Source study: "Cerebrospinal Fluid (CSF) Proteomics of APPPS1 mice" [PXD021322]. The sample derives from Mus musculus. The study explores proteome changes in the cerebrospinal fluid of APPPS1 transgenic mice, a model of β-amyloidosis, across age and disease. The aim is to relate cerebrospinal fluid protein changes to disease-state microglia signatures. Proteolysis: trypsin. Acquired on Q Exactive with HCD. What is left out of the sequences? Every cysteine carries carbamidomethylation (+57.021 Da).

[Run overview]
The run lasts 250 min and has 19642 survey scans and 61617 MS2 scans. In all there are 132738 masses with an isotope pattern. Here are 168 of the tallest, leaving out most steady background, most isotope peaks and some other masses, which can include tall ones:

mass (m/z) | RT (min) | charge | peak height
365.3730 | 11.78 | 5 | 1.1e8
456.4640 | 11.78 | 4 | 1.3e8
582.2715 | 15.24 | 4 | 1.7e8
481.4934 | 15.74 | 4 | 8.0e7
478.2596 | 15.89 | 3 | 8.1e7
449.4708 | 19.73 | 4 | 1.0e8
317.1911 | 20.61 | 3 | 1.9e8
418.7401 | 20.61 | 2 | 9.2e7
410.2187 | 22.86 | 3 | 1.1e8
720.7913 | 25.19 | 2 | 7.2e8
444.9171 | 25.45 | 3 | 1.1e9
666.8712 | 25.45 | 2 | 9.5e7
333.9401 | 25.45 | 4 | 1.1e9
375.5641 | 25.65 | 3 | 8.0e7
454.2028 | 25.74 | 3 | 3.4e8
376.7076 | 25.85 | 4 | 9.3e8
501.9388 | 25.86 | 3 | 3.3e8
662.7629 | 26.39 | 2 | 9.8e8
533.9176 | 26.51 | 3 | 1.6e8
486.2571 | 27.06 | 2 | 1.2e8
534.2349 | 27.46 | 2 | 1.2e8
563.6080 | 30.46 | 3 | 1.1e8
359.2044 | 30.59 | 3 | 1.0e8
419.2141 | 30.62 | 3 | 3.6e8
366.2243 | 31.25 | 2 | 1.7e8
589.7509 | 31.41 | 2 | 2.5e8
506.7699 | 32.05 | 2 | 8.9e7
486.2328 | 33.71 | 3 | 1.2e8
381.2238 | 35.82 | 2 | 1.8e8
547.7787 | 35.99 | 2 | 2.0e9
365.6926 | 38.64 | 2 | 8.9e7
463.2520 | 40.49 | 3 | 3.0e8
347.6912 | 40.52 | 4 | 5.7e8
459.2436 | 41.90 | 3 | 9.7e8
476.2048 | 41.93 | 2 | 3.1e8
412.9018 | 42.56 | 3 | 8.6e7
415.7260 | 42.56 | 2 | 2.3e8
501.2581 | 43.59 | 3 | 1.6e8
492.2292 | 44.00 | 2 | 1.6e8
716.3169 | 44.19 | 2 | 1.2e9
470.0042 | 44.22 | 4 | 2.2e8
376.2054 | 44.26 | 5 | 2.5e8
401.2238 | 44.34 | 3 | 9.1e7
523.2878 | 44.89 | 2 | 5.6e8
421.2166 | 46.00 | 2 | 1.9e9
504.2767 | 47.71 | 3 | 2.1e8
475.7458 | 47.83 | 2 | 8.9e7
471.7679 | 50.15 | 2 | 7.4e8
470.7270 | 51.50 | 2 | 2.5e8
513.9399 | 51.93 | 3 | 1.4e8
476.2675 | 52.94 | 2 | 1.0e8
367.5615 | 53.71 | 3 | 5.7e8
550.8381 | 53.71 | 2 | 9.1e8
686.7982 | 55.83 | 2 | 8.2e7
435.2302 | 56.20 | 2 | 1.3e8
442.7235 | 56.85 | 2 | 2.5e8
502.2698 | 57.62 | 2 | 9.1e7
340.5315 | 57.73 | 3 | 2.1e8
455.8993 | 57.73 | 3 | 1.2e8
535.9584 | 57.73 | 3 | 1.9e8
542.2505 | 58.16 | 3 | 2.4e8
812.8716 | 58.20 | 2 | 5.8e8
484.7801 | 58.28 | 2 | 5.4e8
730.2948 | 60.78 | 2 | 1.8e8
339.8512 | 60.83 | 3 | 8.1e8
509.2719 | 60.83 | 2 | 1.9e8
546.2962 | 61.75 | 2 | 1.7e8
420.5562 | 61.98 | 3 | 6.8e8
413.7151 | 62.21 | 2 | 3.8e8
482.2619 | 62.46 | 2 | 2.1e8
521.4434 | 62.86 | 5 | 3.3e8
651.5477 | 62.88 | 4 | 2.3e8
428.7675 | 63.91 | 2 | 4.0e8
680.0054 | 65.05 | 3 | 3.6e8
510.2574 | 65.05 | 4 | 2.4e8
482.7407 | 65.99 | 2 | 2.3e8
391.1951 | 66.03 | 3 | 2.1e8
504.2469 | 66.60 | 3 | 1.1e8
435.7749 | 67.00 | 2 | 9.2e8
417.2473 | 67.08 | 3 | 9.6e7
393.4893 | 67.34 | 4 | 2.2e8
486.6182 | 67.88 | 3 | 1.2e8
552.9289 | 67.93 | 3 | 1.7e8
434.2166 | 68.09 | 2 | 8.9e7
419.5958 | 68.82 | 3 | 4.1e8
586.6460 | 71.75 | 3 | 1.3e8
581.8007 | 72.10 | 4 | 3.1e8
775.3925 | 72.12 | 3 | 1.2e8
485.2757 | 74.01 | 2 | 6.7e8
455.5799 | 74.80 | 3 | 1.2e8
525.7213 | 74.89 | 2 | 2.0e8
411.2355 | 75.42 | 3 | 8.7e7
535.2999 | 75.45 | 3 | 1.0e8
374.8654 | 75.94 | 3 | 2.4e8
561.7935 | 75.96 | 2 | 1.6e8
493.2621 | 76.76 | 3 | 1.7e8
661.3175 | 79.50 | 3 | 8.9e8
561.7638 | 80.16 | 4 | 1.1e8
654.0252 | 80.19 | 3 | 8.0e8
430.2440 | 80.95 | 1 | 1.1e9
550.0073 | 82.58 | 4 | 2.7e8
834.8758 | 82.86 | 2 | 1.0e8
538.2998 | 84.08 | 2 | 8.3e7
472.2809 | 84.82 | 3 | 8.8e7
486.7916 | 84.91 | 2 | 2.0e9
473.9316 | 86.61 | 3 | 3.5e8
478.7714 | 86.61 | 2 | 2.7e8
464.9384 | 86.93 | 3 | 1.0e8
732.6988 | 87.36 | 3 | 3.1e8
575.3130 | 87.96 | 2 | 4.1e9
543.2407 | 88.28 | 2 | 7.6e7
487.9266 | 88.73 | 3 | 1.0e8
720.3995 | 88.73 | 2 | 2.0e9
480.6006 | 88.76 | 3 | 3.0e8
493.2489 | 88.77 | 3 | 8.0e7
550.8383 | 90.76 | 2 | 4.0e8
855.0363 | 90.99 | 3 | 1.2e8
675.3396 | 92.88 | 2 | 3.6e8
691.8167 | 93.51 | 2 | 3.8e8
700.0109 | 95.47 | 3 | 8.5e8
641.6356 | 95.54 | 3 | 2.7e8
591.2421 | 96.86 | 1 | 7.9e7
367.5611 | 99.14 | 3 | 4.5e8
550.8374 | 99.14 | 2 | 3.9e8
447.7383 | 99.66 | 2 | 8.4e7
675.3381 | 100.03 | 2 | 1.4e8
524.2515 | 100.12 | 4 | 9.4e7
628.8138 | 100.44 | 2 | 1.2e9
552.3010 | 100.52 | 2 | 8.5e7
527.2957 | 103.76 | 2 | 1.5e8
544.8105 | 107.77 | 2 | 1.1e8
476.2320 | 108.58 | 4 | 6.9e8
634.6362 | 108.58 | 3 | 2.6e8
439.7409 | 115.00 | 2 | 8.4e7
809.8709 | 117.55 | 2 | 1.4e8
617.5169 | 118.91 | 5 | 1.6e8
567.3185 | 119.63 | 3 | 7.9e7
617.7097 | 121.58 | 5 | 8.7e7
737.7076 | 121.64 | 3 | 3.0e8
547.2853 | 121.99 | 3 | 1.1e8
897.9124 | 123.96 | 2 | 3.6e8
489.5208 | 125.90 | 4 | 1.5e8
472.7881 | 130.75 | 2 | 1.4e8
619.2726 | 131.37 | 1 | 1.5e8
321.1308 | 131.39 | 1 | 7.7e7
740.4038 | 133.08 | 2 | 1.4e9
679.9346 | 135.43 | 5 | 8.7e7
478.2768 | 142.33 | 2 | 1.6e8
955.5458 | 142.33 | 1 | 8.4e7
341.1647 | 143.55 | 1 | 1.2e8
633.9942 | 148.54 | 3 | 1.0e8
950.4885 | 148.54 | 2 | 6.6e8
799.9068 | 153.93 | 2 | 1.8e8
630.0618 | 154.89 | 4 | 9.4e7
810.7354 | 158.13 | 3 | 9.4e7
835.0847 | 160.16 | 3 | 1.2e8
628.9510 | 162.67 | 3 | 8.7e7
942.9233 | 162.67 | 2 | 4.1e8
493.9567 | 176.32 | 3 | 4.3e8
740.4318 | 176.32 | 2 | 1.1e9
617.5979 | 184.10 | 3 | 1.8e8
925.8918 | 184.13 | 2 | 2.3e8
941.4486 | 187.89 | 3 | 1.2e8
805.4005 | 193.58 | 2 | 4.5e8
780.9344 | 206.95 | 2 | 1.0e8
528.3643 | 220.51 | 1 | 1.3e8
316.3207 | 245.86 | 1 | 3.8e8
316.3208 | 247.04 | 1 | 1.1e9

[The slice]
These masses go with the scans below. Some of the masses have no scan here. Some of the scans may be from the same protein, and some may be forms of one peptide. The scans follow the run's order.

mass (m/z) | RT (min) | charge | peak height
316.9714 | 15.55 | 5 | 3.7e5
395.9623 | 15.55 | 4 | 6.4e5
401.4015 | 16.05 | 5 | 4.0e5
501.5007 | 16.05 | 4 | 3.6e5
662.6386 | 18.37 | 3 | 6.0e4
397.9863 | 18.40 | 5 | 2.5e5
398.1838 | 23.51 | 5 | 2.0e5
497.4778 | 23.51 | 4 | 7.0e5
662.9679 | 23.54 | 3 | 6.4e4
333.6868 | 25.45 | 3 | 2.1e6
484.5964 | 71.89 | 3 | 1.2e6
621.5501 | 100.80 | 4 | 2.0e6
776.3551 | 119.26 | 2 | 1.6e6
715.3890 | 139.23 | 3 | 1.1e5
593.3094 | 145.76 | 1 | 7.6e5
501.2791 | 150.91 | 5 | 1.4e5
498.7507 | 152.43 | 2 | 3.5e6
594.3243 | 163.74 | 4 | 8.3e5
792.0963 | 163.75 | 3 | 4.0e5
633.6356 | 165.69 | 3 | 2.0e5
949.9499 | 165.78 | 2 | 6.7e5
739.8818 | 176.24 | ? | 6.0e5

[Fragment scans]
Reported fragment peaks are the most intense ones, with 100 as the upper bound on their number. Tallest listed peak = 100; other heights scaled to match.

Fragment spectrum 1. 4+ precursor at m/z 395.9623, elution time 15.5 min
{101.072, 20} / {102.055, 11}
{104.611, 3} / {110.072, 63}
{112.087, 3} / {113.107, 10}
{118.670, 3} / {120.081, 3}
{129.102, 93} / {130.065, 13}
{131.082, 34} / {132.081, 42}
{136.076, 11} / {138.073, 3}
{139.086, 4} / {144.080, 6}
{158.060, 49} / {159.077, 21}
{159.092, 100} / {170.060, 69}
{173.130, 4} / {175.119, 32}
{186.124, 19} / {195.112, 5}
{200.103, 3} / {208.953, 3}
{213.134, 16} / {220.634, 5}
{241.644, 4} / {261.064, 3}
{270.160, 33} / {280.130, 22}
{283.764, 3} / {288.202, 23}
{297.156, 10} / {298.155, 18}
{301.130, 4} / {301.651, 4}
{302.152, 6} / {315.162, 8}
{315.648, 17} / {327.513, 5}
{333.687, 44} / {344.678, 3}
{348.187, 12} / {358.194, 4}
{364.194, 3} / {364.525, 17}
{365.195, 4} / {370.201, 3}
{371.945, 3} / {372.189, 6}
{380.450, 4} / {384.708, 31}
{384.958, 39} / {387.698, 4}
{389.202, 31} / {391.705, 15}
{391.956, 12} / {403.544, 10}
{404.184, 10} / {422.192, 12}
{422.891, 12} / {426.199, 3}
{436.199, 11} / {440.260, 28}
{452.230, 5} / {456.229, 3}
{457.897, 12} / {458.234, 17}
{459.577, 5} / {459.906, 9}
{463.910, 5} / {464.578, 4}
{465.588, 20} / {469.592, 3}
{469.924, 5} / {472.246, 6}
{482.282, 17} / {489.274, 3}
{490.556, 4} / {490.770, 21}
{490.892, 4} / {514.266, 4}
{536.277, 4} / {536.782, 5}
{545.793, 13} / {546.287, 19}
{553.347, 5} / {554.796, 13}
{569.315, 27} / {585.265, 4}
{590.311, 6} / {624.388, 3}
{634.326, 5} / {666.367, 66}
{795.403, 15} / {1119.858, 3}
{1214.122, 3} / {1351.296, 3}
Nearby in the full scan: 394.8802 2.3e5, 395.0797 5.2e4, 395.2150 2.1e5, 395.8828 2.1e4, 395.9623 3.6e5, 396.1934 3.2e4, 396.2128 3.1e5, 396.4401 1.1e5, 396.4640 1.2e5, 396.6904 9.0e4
Assignments: 175.119 is y1+ +R; 288.202 is y2+ +L; 213.134 is y3++ +H; 482.282 is y4+ +G; 241.644 is y4++; 569.315 is y5+ +S; 666.367 is y6+ +P; 333.687 is y6++; 795.403 is y7+ +E; 490.770 is y9++ +GK; 327.513 is y9+++; 554.796 is y10++ +Q; 370.201 is y10+++; 590.311 is y11++ +A; 422.891 is y12+++ +S; 465.588 is y13+++ +K; 458.234 is b8++; 389.202 is y7-H2O++; 545.793 is y10-H2O++; 546.287 is y10-NH3++; 298.155 is b2-NH3+; 384.708 is b7-H2O++; 391.705 is parent-NH3++++; 131.082 is internal-SA-CO; 159.077 is internal-SA; 186.124 is internal-GK; 200.103 is internal-AQ; 101.072 is immonium Q; 102.055 is immonium E; 110.072 is immonium H; 112.087 is immonium R-NH3; 159.092 is immonium W; 391.956 is parent-NH3++++ isotope
Sequence: WKSAQGKEPSGHLR
Probability correct: 99%

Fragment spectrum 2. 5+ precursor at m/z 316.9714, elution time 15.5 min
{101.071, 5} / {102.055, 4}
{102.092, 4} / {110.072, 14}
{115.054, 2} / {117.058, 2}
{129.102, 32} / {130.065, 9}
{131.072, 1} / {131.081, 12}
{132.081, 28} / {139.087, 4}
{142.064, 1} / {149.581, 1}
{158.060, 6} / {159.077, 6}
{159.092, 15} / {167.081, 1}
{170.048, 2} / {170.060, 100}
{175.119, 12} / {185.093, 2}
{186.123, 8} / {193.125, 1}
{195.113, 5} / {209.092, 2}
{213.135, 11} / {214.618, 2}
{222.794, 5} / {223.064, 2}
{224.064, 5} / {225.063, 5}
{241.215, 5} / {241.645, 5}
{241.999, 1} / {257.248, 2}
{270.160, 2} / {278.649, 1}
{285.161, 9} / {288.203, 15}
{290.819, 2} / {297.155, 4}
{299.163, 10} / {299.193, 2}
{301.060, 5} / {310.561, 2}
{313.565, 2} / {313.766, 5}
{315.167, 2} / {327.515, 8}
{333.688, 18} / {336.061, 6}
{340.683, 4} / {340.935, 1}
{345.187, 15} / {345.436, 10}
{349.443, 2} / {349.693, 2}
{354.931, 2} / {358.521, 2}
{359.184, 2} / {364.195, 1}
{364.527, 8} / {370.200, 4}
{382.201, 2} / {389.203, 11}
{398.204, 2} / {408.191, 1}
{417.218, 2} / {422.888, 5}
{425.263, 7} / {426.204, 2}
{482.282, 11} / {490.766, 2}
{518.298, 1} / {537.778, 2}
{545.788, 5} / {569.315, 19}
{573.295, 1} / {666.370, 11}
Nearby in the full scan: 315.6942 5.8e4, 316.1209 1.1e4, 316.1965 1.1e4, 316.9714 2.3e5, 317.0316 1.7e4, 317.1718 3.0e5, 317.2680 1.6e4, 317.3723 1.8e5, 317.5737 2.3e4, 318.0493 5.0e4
The same neutral mass as scan 1, at another charge and at about the same time. The peaks in common include that scan's y4++, y5+, y6+, y6++, y9++, y9+++, y10+++ and y12+++.
Assignments: 175.119 is y1+ +R; 288.203 is y2+ +L; 425.263 is y3+ +H; 213.135 is y3++; 482.282 is y4+ +G; 241.645 is y4++; 569.315 is y5+ +S; 285.161 is y5++; 666.370 is y6+ +P; 333.688 is y6++; 222.794 is y6+++; 490.766 is y9++ +GKE; 327.515 is y9+++; 370.200 is y10+++ +Q; 422.888 is y12+++ +SA; 389.203 is y7-H2O++; 545.788 is y10-H2O++; 149.581 is b2-NH3++; 313.565 is parent-NH3^5; 297.155 is internal-GKE-H2O; 315.167 is internal-GKE; 101.071 is immonium Q; 102.055 is immonium E; 110.072 is immonium H; 159.092 is immonium W
Sequence: WKSAQGKEPSGHLR
Probability correct: 99%

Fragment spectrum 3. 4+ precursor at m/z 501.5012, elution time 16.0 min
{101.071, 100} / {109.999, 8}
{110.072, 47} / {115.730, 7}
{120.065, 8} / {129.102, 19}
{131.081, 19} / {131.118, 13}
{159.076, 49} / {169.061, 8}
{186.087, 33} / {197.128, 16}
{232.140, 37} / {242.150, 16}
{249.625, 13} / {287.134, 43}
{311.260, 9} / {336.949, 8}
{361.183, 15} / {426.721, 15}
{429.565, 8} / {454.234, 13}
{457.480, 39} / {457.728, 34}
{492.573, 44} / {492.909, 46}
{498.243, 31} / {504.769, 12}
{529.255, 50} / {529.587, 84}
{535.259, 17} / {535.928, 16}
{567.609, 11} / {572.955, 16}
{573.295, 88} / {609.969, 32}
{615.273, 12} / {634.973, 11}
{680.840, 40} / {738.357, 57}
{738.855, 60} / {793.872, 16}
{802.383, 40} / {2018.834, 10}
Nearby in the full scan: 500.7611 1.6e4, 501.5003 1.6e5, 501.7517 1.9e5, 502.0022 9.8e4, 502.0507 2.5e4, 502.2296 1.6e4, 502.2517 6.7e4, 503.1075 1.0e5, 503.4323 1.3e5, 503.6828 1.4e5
Assignments: 232.140 is y2+ +GR; 361.183 is y3+ +E; 498.243 is y4+ +H; 249.625 is y4++; 426.721 is y8++; 504.769 is y9++ +R; 573.295 is y10++ +H; 680.840 is y12++ +SQ; 454.234 is y12+++; 738.357 is y13++ +D; 492.573 is y13+++; 802.383 is y14++ +Q; 535.259 is y14+++; 572.955 is y15+++ +L; 159.076 is b2+ +TG; 287.134 is b3+ +Q; 793.872 is y14-NH3++; 131.081 is a2+; 186.087 is internal-GQ; 242.150 is internal-QL; 101.071 is immonium Q; 110.072 is immonium H; 492.909 is y13+++ isotope; 738.855 is y13++ isotope
Sequence: TGQLQDSQHRPSAVHEGR
Probability correct: 99%

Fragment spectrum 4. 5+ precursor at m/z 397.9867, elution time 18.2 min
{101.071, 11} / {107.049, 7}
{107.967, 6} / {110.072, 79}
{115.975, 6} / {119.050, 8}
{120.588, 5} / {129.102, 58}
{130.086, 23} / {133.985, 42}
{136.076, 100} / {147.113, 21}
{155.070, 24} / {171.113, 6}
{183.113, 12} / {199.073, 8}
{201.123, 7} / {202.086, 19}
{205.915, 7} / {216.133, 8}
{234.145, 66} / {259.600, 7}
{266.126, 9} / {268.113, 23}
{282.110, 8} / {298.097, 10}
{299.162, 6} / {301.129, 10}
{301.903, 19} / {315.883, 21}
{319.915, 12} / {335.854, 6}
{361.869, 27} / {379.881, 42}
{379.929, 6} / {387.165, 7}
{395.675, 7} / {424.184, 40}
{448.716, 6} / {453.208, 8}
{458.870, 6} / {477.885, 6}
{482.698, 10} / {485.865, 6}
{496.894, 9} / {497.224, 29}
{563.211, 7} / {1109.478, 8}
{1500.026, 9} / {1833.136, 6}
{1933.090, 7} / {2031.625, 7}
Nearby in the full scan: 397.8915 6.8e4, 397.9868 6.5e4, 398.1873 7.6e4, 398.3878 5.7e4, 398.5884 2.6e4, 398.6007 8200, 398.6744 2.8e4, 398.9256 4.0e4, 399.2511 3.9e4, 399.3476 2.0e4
Assignments: 147.113 is y1+ +K; 234.145 is y2+ +S; 298.097 is b2+ +CH; 563.211 is b5+ +AGH; 282.110 is b5++; 395.675 is b7++ +LN; 424.184 is b8++ +G; 1109.478 is b10+ +VY; 458.870 is b12+++ +HQ; 477.885 is b13+++ +G; 496.894 is b14+++ +G; 129.102 is y1-H2O+; 130.086 is y1-NH3+; 216.133 is y2-H2O+; 387.165 is b7-NH3++; 266.126 is internal-HQ; 301.129 is internal-YH; 101.071 is immonium Q; 110.072 is immonium H; 136.076 is immonium Y
Sequence: CHAGHLNGVYHQGGTYSK
Probability correct: 99%

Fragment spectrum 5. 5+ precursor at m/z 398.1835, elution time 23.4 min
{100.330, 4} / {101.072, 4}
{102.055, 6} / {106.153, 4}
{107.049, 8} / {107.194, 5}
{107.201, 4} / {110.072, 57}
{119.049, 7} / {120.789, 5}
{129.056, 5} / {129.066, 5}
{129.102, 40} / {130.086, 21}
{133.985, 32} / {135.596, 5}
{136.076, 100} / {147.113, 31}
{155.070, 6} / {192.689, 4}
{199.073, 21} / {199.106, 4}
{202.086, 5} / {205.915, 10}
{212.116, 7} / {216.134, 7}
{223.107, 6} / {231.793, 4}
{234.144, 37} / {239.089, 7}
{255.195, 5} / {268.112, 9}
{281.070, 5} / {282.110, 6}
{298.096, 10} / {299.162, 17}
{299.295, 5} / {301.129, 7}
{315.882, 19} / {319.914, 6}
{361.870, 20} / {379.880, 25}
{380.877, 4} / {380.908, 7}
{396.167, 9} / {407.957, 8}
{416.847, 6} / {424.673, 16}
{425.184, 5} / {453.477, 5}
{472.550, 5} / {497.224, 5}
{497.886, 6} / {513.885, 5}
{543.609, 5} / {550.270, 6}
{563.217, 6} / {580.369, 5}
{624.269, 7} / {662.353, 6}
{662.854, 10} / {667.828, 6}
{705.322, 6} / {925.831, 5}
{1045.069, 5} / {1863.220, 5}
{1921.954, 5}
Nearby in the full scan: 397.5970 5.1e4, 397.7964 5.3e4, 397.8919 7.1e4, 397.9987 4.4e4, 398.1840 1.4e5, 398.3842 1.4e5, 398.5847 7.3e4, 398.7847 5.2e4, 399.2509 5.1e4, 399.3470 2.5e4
Against scan 4, the neutral mass is about 0.98 Da heavier. Recurring here: scan 4's b2+, b5+, b5++, y1+ and y2+. Moved by the same mass, divided by the ion's charge: that scan's b7++ to 396.167, b8++ to 424.673, b14+++ to 497.224.
Assignments: 147.113 is y1+ +K; 234.144 is y2+ +S; 199.106 is y3++ +Y; 298.096 is b2+ +CH; 563.217 is b5+ +AGH; 282.110 is b5++; 396.167 is b7++ +LN(+0.98); 424.673 is b8++ +G; 624.269 is b11++ +VYH; 497.224 is b14+++ +QGG; 129.102 is y1-H2O+; 130.086 is y1-NH3+; 216.134 is y2-H2O+; 129.066 is internal-AG; 301.129 is internal-YH; 101.072 is immonium Q; 110.072 is immonium H; 136.076 is immonium Y
Sequence: CHAGHLN(+0.98)GVYHQGGTYSK
Probability correct: 95%

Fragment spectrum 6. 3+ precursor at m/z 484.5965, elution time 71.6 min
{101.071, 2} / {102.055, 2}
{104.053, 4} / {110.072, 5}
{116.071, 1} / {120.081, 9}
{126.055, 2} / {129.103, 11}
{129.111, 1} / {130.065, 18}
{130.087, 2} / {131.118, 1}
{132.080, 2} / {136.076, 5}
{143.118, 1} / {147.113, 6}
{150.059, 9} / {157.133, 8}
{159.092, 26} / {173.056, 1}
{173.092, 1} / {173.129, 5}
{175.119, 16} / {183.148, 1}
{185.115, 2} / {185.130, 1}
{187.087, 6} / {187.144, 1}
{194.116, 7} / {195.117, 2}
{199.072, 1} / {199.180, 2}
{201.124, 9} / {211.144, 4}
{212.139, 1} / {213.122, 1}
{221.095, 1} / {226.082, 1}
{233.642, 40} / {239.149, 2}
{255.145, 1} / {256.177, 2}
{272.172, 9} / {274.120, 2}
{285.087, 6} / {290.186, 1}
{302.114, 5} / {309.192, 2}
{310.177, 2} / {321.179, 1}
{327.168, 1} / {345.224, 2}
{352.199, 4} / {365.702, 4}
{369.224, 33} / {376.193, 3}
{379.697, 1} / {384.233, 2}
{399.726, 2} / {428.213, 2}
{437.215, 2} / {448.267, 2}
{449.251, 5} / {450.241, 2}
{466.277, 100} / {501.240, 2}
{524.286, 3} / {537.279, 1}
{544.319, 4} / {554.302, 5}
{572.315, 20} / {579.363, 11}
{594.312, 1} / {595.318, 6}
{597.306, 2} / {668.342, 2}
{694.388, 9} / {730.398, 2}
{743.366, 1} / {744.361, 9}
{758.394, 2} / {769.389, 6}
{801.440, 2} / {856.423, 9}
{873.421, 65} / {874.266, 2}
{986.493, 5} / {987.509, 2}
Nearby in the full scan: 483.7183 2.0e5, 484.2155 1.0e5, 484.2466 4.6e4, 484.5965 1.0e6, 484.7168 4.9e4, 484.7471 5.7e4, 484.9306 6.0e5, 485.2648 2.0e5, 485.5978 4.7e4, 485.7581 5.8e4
Assignments: 175.119 is y1+ +R; 272.172 is y2+ +P; 369.224 is y3+ +P; 185.115 is y3++; 466.277 is y4+ +P; 233.642 is y4++; 579.363 is y5+ +L; 290.186 is y5++; 694.388 is y6+ +D; 256.177 is b2+ +VR; 384.233 is b4+ +GA; 572.315 is b6+ +TS; 758.394 is b7+ +W; 379.697 is b7++; 873.421 is b8+ +D; 437.215 is b8++; 255.145 is y2-NH3+; 352.199 is y3-NH3+; 448.267 is y4-H2O+; 449.251 is y4-NH3+; 668.342 is y12-NH3++; 239.149 is b2-NH3+; 120.081 is b2-NH3++; 554.302 is b6-H2O+; 428.213 is b8-H2O++; 544.319 is a6+; 730.398 is a7+; 173.092 is internal-AT; 183.148 is internal-LP-CO; 211.144 is internal-LP; 274.120 is internal-SW; 302.114 is internal-WD; 159.092 is immonium W
Sequence: VRGATSWDLPPPR
Probability correct: 99%

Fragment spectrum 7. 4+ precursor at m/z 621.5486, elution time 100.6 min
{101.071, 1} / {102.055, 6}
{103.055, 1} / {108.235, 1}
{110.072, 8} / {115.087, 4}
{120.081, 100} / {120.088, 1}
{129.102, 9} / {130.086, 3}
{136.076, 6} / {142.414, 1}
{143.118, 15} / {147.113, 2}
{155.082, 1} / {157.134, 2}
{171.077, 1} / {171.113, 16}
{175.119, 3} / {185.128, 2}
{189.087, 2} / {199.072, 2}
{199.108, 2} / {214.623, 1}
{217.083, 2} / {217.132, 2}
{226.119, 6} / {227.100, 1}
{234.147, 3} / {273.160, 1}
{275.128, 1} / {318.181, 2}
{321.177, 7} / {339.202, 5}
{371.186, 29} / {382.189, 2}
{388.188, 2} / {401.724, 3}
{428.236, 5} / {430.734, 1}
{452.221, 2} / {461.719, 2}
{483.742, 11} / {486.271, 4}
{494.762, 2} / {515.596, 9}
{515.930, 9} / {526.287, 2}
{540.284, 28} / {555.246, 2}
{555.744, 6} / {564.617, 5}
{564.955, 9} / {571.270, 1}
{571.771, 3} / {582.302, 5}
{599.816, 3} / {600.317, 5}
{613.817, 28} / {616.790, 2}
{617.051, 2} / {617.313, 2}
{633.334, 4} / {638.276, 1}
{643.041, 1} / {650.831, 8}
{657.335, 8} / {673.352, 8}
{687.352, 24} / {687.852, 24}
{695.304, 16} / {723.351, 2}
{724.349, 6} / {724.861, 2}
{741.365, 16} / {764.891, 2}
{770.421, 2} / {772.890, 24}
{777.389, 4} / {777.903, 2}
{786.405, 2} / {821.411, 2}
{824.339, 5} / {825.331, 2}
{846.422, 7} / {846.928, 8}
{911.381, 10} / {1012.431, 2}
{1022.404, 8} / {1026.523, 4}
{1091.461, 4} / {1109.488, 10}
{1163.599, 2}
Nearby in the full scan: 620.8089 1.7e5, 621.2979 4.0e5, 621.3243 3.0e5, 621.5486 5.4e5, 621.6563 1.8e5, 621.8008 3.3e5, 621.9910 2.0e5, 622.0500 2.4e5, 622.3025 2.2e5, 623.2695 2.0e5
Assignments: 147.113 is y1+ +K; 234.147 is y2+ +S; 321.177 is y3+ +S; 452.221 is y4+ +M; 638.276 is y6+ +GE; 695.304 is y7+ +G; 824.339 is y8+ +E; 911.381 is y9+ +S; 1012.431 is y10+ +T; 1109.488 is y11+ +P; 555.246 is y11++; 428.236 is b3+ +RRD; 214.623 is b3++; 741.365 is b6+ +PTD; 371.186 is b6++; 483.742 is b8++ +PQ; 540.284 is b9++ +L; 613.817 is b10++ +F; 687.352 is b11++ +F; 786.405 is b13++ +PT; 129.102 is y1-H2O+; 130.086 is y1-NH3+; 1091.461 is y11-H2O+; 723.351 is b6-H2O+; 724.349 is b6-NH3+; 777.389 is b13-H2O++; 821.411 is b14-NH3++; 616.790 is parent-H2O++++; 617.051 is parent-NH3++++; 171.077 is internal-TS-H2O; 171.113 is internal-PT-CO; 189.087 is internal-TS; 199.072 is internal-TD-H2O; 199.108 is internal-PT; 217.083 is internal-TD; 226.119 is internal-PQ; 339.202 is internal-PQL; 486.271 is internal-PQLF; 101.071 is immonium Q; 102.055 is immonium E; 120.081 is immonium F; 555.744 is y11++ isotope; 687.852 is b11++ isotope
Sequence: RRDPTDPQLFFPTSEGGEMSSK at M+1
Probability correct: 99%

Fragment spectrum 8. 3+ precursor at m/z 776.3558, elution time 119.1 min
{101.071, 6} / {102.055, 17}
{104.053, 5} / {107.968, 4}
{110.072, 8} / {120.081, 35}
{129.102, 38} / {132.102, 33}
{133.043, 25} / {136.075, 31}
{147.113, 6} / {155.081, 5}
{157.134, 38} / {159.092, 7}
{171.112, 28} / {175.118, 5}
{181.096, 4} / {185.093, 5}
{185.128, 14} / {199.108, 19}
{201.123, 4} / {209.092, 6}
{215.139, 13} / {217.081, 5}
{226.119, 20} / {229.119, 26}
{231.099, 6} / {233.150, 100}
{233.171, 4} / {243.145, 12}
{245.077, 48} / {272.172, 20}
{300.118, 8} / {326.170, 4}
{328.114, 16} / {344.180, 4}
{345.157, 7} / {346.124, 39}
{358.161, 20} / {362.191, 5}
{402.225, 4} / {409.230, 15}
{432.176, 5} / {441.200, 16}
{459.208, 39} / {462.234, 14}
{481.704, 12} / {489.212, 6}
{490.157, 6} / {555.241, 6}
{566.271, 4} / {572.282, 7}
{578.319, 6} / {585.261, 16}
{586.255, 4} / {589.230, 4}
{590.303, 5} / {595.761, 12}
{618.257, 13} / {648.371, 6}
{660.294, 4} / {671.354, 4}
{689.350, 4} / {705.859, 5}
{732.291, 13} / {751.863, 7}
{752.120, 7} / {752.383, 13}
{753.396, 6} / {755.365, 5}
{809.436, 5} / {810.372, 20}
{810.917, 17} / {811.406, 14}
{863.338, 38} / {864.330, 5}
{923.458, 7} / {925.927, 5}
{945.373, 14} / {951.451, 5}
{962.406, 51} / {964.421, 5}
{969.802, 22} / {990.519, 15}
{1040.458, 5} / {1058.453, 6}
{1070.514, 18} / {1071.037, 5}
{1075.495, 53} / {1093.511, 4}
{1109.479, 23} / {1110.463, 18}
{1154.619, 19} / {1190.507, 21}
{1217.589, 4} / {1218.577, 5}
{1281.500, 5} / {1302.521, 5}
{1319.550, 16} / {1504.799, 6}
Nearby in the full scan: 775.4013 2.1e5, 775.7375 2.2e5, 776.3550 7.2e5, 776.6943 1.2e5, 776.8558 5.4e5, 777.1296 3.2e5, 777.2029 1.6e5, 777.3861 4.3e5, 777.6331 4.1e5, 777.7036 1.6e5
Assignments: 147.113 is y1+ +K; 1109.479 is y11+; 555.241 is y11++; 585.261 is b5+; 810.372 is b7+ +PQ; 923.458 is b8+ +L; 462.234 is b8++; 1070.514 is b9+ +F; 1217.589 is b10+ +F; 751.863 is b13++ +PTS; 129.102 is y1-H2O+; 101.071 is immonium Q; 102.055 is immonium E; 104.053 is immonium M; 120.081 is immonium F
Sequence: RDPTDPQLFFPTSEGGEMSSK at M+1
Probability correct: 35%

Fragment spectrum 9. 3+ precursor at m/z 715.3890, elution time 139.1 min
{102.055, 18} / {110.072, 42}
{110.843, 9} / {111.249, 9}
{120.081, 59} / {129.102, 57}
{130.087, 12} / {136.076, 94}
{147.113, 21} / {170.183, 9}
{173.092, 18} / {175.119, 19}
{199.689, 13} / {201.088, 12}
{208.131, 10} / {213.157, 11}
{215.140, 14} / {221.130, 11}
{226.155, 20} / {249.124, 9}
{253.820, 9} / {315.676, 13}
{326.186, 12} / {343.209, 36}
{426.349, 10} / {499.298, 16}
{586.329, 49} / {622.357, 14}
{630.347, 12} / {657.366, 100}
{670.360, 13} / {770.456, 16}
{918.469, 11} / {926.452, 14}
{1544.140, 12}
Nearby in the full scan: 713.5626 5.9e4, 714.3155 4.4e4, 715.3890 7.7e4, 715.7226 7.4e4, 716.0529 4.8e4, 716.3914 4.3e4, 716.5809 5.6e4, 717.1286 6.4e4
Assignments: 175.119 is y1+ +R; 343.209 is y3+ +PA; 499.298 is y5+ +GV; 586.329 is y6+ +S; 657.366 is y7+ +A; 770.456 is y8+ +L; 326.186 is y3-NH3+; 215.140 is internal-LT; 226.155 is internal-PK; 136.076 is immonium Y
Sequence: SSPKPWIYLTSNLASGVPAR
Probability correct: 90%

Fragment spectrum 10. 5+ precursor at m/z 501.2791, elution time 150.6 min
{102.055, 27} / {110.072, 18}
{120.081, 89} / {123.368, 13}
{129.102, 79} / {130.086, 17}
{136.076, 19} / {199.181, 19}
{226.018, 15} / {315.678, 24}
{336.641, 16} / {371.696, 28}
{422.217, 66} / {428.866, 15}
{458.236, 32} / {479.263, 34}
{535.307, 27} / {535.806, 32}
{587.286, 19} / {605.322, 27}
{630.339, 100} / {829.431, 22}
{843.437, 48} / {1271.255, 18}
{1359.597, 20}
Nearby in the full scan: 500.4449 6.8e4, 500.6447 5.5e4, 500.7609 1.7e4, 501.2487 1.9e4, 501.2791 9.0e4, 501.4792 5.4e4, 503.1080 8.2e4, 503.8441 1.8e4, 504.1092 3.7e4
Assignments: 605.322 is y5+; 371.696 is y6++ +H; 843.437 is y7+ +T; 422.217 is y7++; 535.307 is y9++ +LL; 102.055 is immonium E; 110.072 is immonium H; 136.076 is immonium Y; 535.806 is y9++ isotope
Sequence: KMVEEIVKYEALLLTHETSIR
Probability correct: 60%

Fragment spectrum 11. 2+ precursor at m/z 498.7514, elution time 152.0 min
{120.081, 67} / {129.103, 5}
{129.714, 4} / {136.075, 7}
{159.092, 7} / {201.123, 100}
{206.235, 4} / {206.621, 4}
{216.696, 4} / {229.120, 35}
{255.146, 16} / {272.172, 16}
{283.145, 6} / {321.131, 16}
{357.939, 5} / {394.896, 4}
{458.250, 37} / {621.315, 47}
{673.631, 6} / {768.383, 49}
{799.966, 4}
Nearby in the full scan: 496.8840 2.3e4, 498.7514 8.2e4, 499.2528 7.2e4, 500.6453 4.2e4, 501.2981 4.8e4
Assignments: 272.172 is y2+ +PR; 458.250 is y3+ +W; 621.315 is y4+ +Y; 768.383 is y5+ +F; 229.120 is b2+ +DL; 255.146 is y2-NH3+; 201.123 is a2+; 120.081 is immonium F; 136.075 is immonium Y; 159.092 is immonium W
Sequence: DLFYWPR
Probability correct: 98%

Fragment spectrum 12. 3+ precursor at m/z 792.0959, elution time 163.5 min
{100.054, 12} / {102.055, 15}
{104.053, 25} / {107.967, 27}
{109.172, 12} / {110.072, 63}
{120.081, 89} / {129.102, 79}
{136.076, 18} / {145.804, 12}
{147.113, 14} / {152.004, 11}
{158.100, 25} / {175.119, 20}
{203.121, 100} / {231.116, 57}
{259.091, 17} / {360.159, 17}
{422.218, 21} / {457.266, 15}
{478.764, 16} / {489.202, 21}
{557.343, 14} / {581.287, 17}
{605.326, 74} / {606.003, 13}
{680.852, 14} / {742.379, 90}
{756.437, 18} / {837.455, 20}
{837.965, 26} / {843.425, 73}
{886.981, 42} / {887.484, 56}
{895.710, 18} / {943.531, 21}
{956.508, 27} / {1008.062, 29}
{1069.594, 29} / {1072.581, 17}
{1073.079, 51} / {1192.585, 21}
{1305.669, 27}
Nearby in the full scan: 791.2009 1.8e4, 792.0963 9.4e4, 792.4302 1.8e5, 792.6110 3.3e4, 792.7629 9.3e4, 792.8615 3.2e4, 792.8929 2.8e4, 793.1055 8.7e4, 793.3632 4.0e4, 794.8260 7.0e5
Assignments: 175.119 is y1+ +R; 605.326 is y5+; 742.379 is y6+ +H; 843.425 is y7+ +T; 422.218 is y7++; 956.508 is y8+ +L; 478.764 is y8++; 1069.594 is y9+ +L; 837.455 is y14++; 886.981 is y15++ +V; 943.531 is y16++ +I; 1008.062 is y17++ +E; 1072.581 is y18++ +E; 231.116 is b2+ +MV; 360.159 is b3+ +E; 489.202 is b4+ +E; 1192.585 is b10+; 1305.669 is b11+ +L; 203.121 is a2+; 259.091 is internal-EE; 102.055 is immonium E; 104.053 is immonium M; 110.072 is immonium H; 136.076 is immonium Y; 887.484 is y15++ isotope
Sequence: MVEEIVKYEALLLTHETSIR
Probability correct: 99%

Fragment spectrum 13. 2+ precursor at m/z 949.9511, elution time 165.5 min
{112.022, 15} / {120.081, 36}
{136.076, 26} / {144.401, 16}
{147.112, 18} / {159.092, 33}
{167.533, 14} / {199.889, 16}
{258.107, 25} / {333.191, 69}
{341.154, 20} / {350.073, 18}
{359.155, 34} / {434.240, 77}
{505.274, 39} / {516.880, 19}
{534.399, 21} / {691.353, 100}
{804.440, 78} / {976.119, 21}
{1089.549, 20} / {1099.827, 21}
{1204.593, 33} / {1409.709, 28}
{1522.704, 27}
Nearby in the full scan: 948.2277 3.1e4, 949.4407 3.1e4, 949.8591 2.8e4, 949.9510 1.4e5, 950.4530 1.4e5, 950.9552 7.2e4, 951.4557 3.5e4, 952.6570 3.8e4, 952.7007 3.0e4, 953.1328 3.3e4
Assignments: 147.112 is y1+ +K; 333.191 is y2+ +W; 434.240 is y3+ +T; 505.274 is y4+ +A; 691.353 is y5+ +W; 804.440 is y6+ +I; 1204.593 is y10+; 258.107 is b3-H2O+; 359.155 is b4-H2O+; 120.081 is immonium F; 159.092 is immonium W
Sequence: SSTTNGFDDGIIWATWK
Probability correct: 99%

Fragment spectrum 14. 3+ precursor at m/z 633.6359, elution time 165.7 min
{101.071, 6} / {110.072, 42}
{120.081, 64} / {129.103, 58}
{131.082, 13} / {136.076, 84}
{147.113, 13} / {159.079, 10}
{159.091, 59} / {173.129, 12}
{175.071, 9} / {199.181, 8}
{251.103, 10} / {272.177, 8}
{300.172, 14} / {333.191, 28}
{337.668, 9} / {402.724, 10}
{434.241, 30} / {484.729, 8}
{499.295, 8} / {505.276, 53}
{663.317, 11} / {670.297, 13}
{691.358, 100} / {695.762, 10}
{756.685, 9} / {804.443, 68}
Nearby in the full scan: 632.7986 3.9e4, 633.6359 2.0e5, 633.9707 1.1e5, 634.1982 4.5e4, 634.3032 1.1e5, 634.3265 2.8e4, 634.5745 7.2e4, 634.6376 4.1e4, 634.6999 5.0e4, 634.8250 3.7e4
Same neutral mass as scan 13, in a different charge state and at about the same time. The peaks in common include that scan's y1+, y2+, y3+, y4+, y5+ and y6+.
Assignments: 147.113 is y1+ +K; 333.191 is y2+ +W; 434.241 is y3+ +T; 505.276 is y4+ +A; 691.358 is y5+ +W; 804.443 is y6+ +I; 402.724 is y6++; 175.071 is b2+ +SS; 129.103 is y1-H2O+; 337.668 is y5-NH3++; 272.177 is internal-IW-CO; 300.172 is internal-IW; 120.081 is immonium F; 159.091 is immonium W
Sequence: SSTTNGFDDGIIWATWK
Probability correct: 90%

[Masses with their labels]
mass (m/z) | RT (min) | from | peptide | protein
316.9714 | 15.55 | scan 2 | WKSAQGKEPSGHLR | Gpr37
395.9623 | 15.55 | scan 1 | WKSAQGKEPSGHLR | Gpr37
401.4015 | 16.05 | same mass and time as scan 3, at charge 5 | TGQLQDSQHRPSAVHEGR | Gpr37
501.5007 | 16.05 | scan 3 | TGQLQDSQHRPSAVHEGR | Gpr37
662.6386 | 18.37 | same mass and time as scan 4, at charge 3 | CHAGHLNGVYHQGGTYSK | Fgg
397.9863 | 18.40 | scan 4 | CHAGHLNGVYHQGGTYSK | Fgg
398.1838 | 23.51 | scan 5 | CHAGHLN(+0.98)GVYHQGGTYSK | Fgg
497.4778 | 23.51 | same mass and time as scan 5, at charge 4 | CHAGHLN(+0.98)GVYHQGGTYSK | Fgg
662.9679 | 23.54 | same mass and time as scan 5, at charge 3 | CHAGHLN(+0.98)GVYHQGGTYSK | Fgg
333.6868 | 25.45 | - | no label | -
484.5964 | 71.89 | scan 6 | VRGATSWDLPPPR | Gpr37
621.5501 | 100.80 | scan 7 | RRDPTDPQLFFPTSEGGEMSSK at M+1 | Gpr37
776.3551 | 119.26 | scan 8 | RDPTDPQLFFPTSEGGEMSSK at M+1 (only a guess) | Gpr37, if the peptide is right
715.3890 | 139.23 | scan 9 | SSPKPWIYLTSNLASGVPAR | a variant or close relative of Anti-VIPase light chain variable region (Q8K1F1)
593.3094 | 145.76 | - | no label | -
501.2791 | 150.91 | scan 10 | KMVEEIVKYEALLLTHETSIR (uncertain) | Fgg, if the peptide is right
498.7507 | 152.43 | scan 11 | DLFYWPR | Gpr37
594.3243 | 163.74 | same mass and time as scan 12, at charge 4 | MVEEIVKYEALLLTHETSIR | Fgg
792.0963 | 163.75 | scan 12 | MVEEIVKYEALLLTHETSIR | Fgg
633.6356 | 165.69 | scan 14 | SSTTNGFDDGIIWATWK | Fgg
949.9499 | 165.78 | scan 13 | SSTTNGFDDGIIWATWK | Fgg
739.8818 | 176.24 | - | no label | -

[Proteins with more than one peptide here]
- Scans 1, 2, 3, 6, 7 and 11: 5 peptides of Prosaposin receptor GPR37 (Gpr37, Q9QY42). These scans cover residues 79-91, 119-154, 173-179 and 181-198 of its 600 residues. Scan 8 may belong here too.
- Scans 4, 5, 12, 13 and 14: 3 peptides of Fibrinogen gamma chain (Fgg, Q8VCM7). These scans cover residues 114-133 and 364-398 of its 436 residues. Scan 10 may belong here too.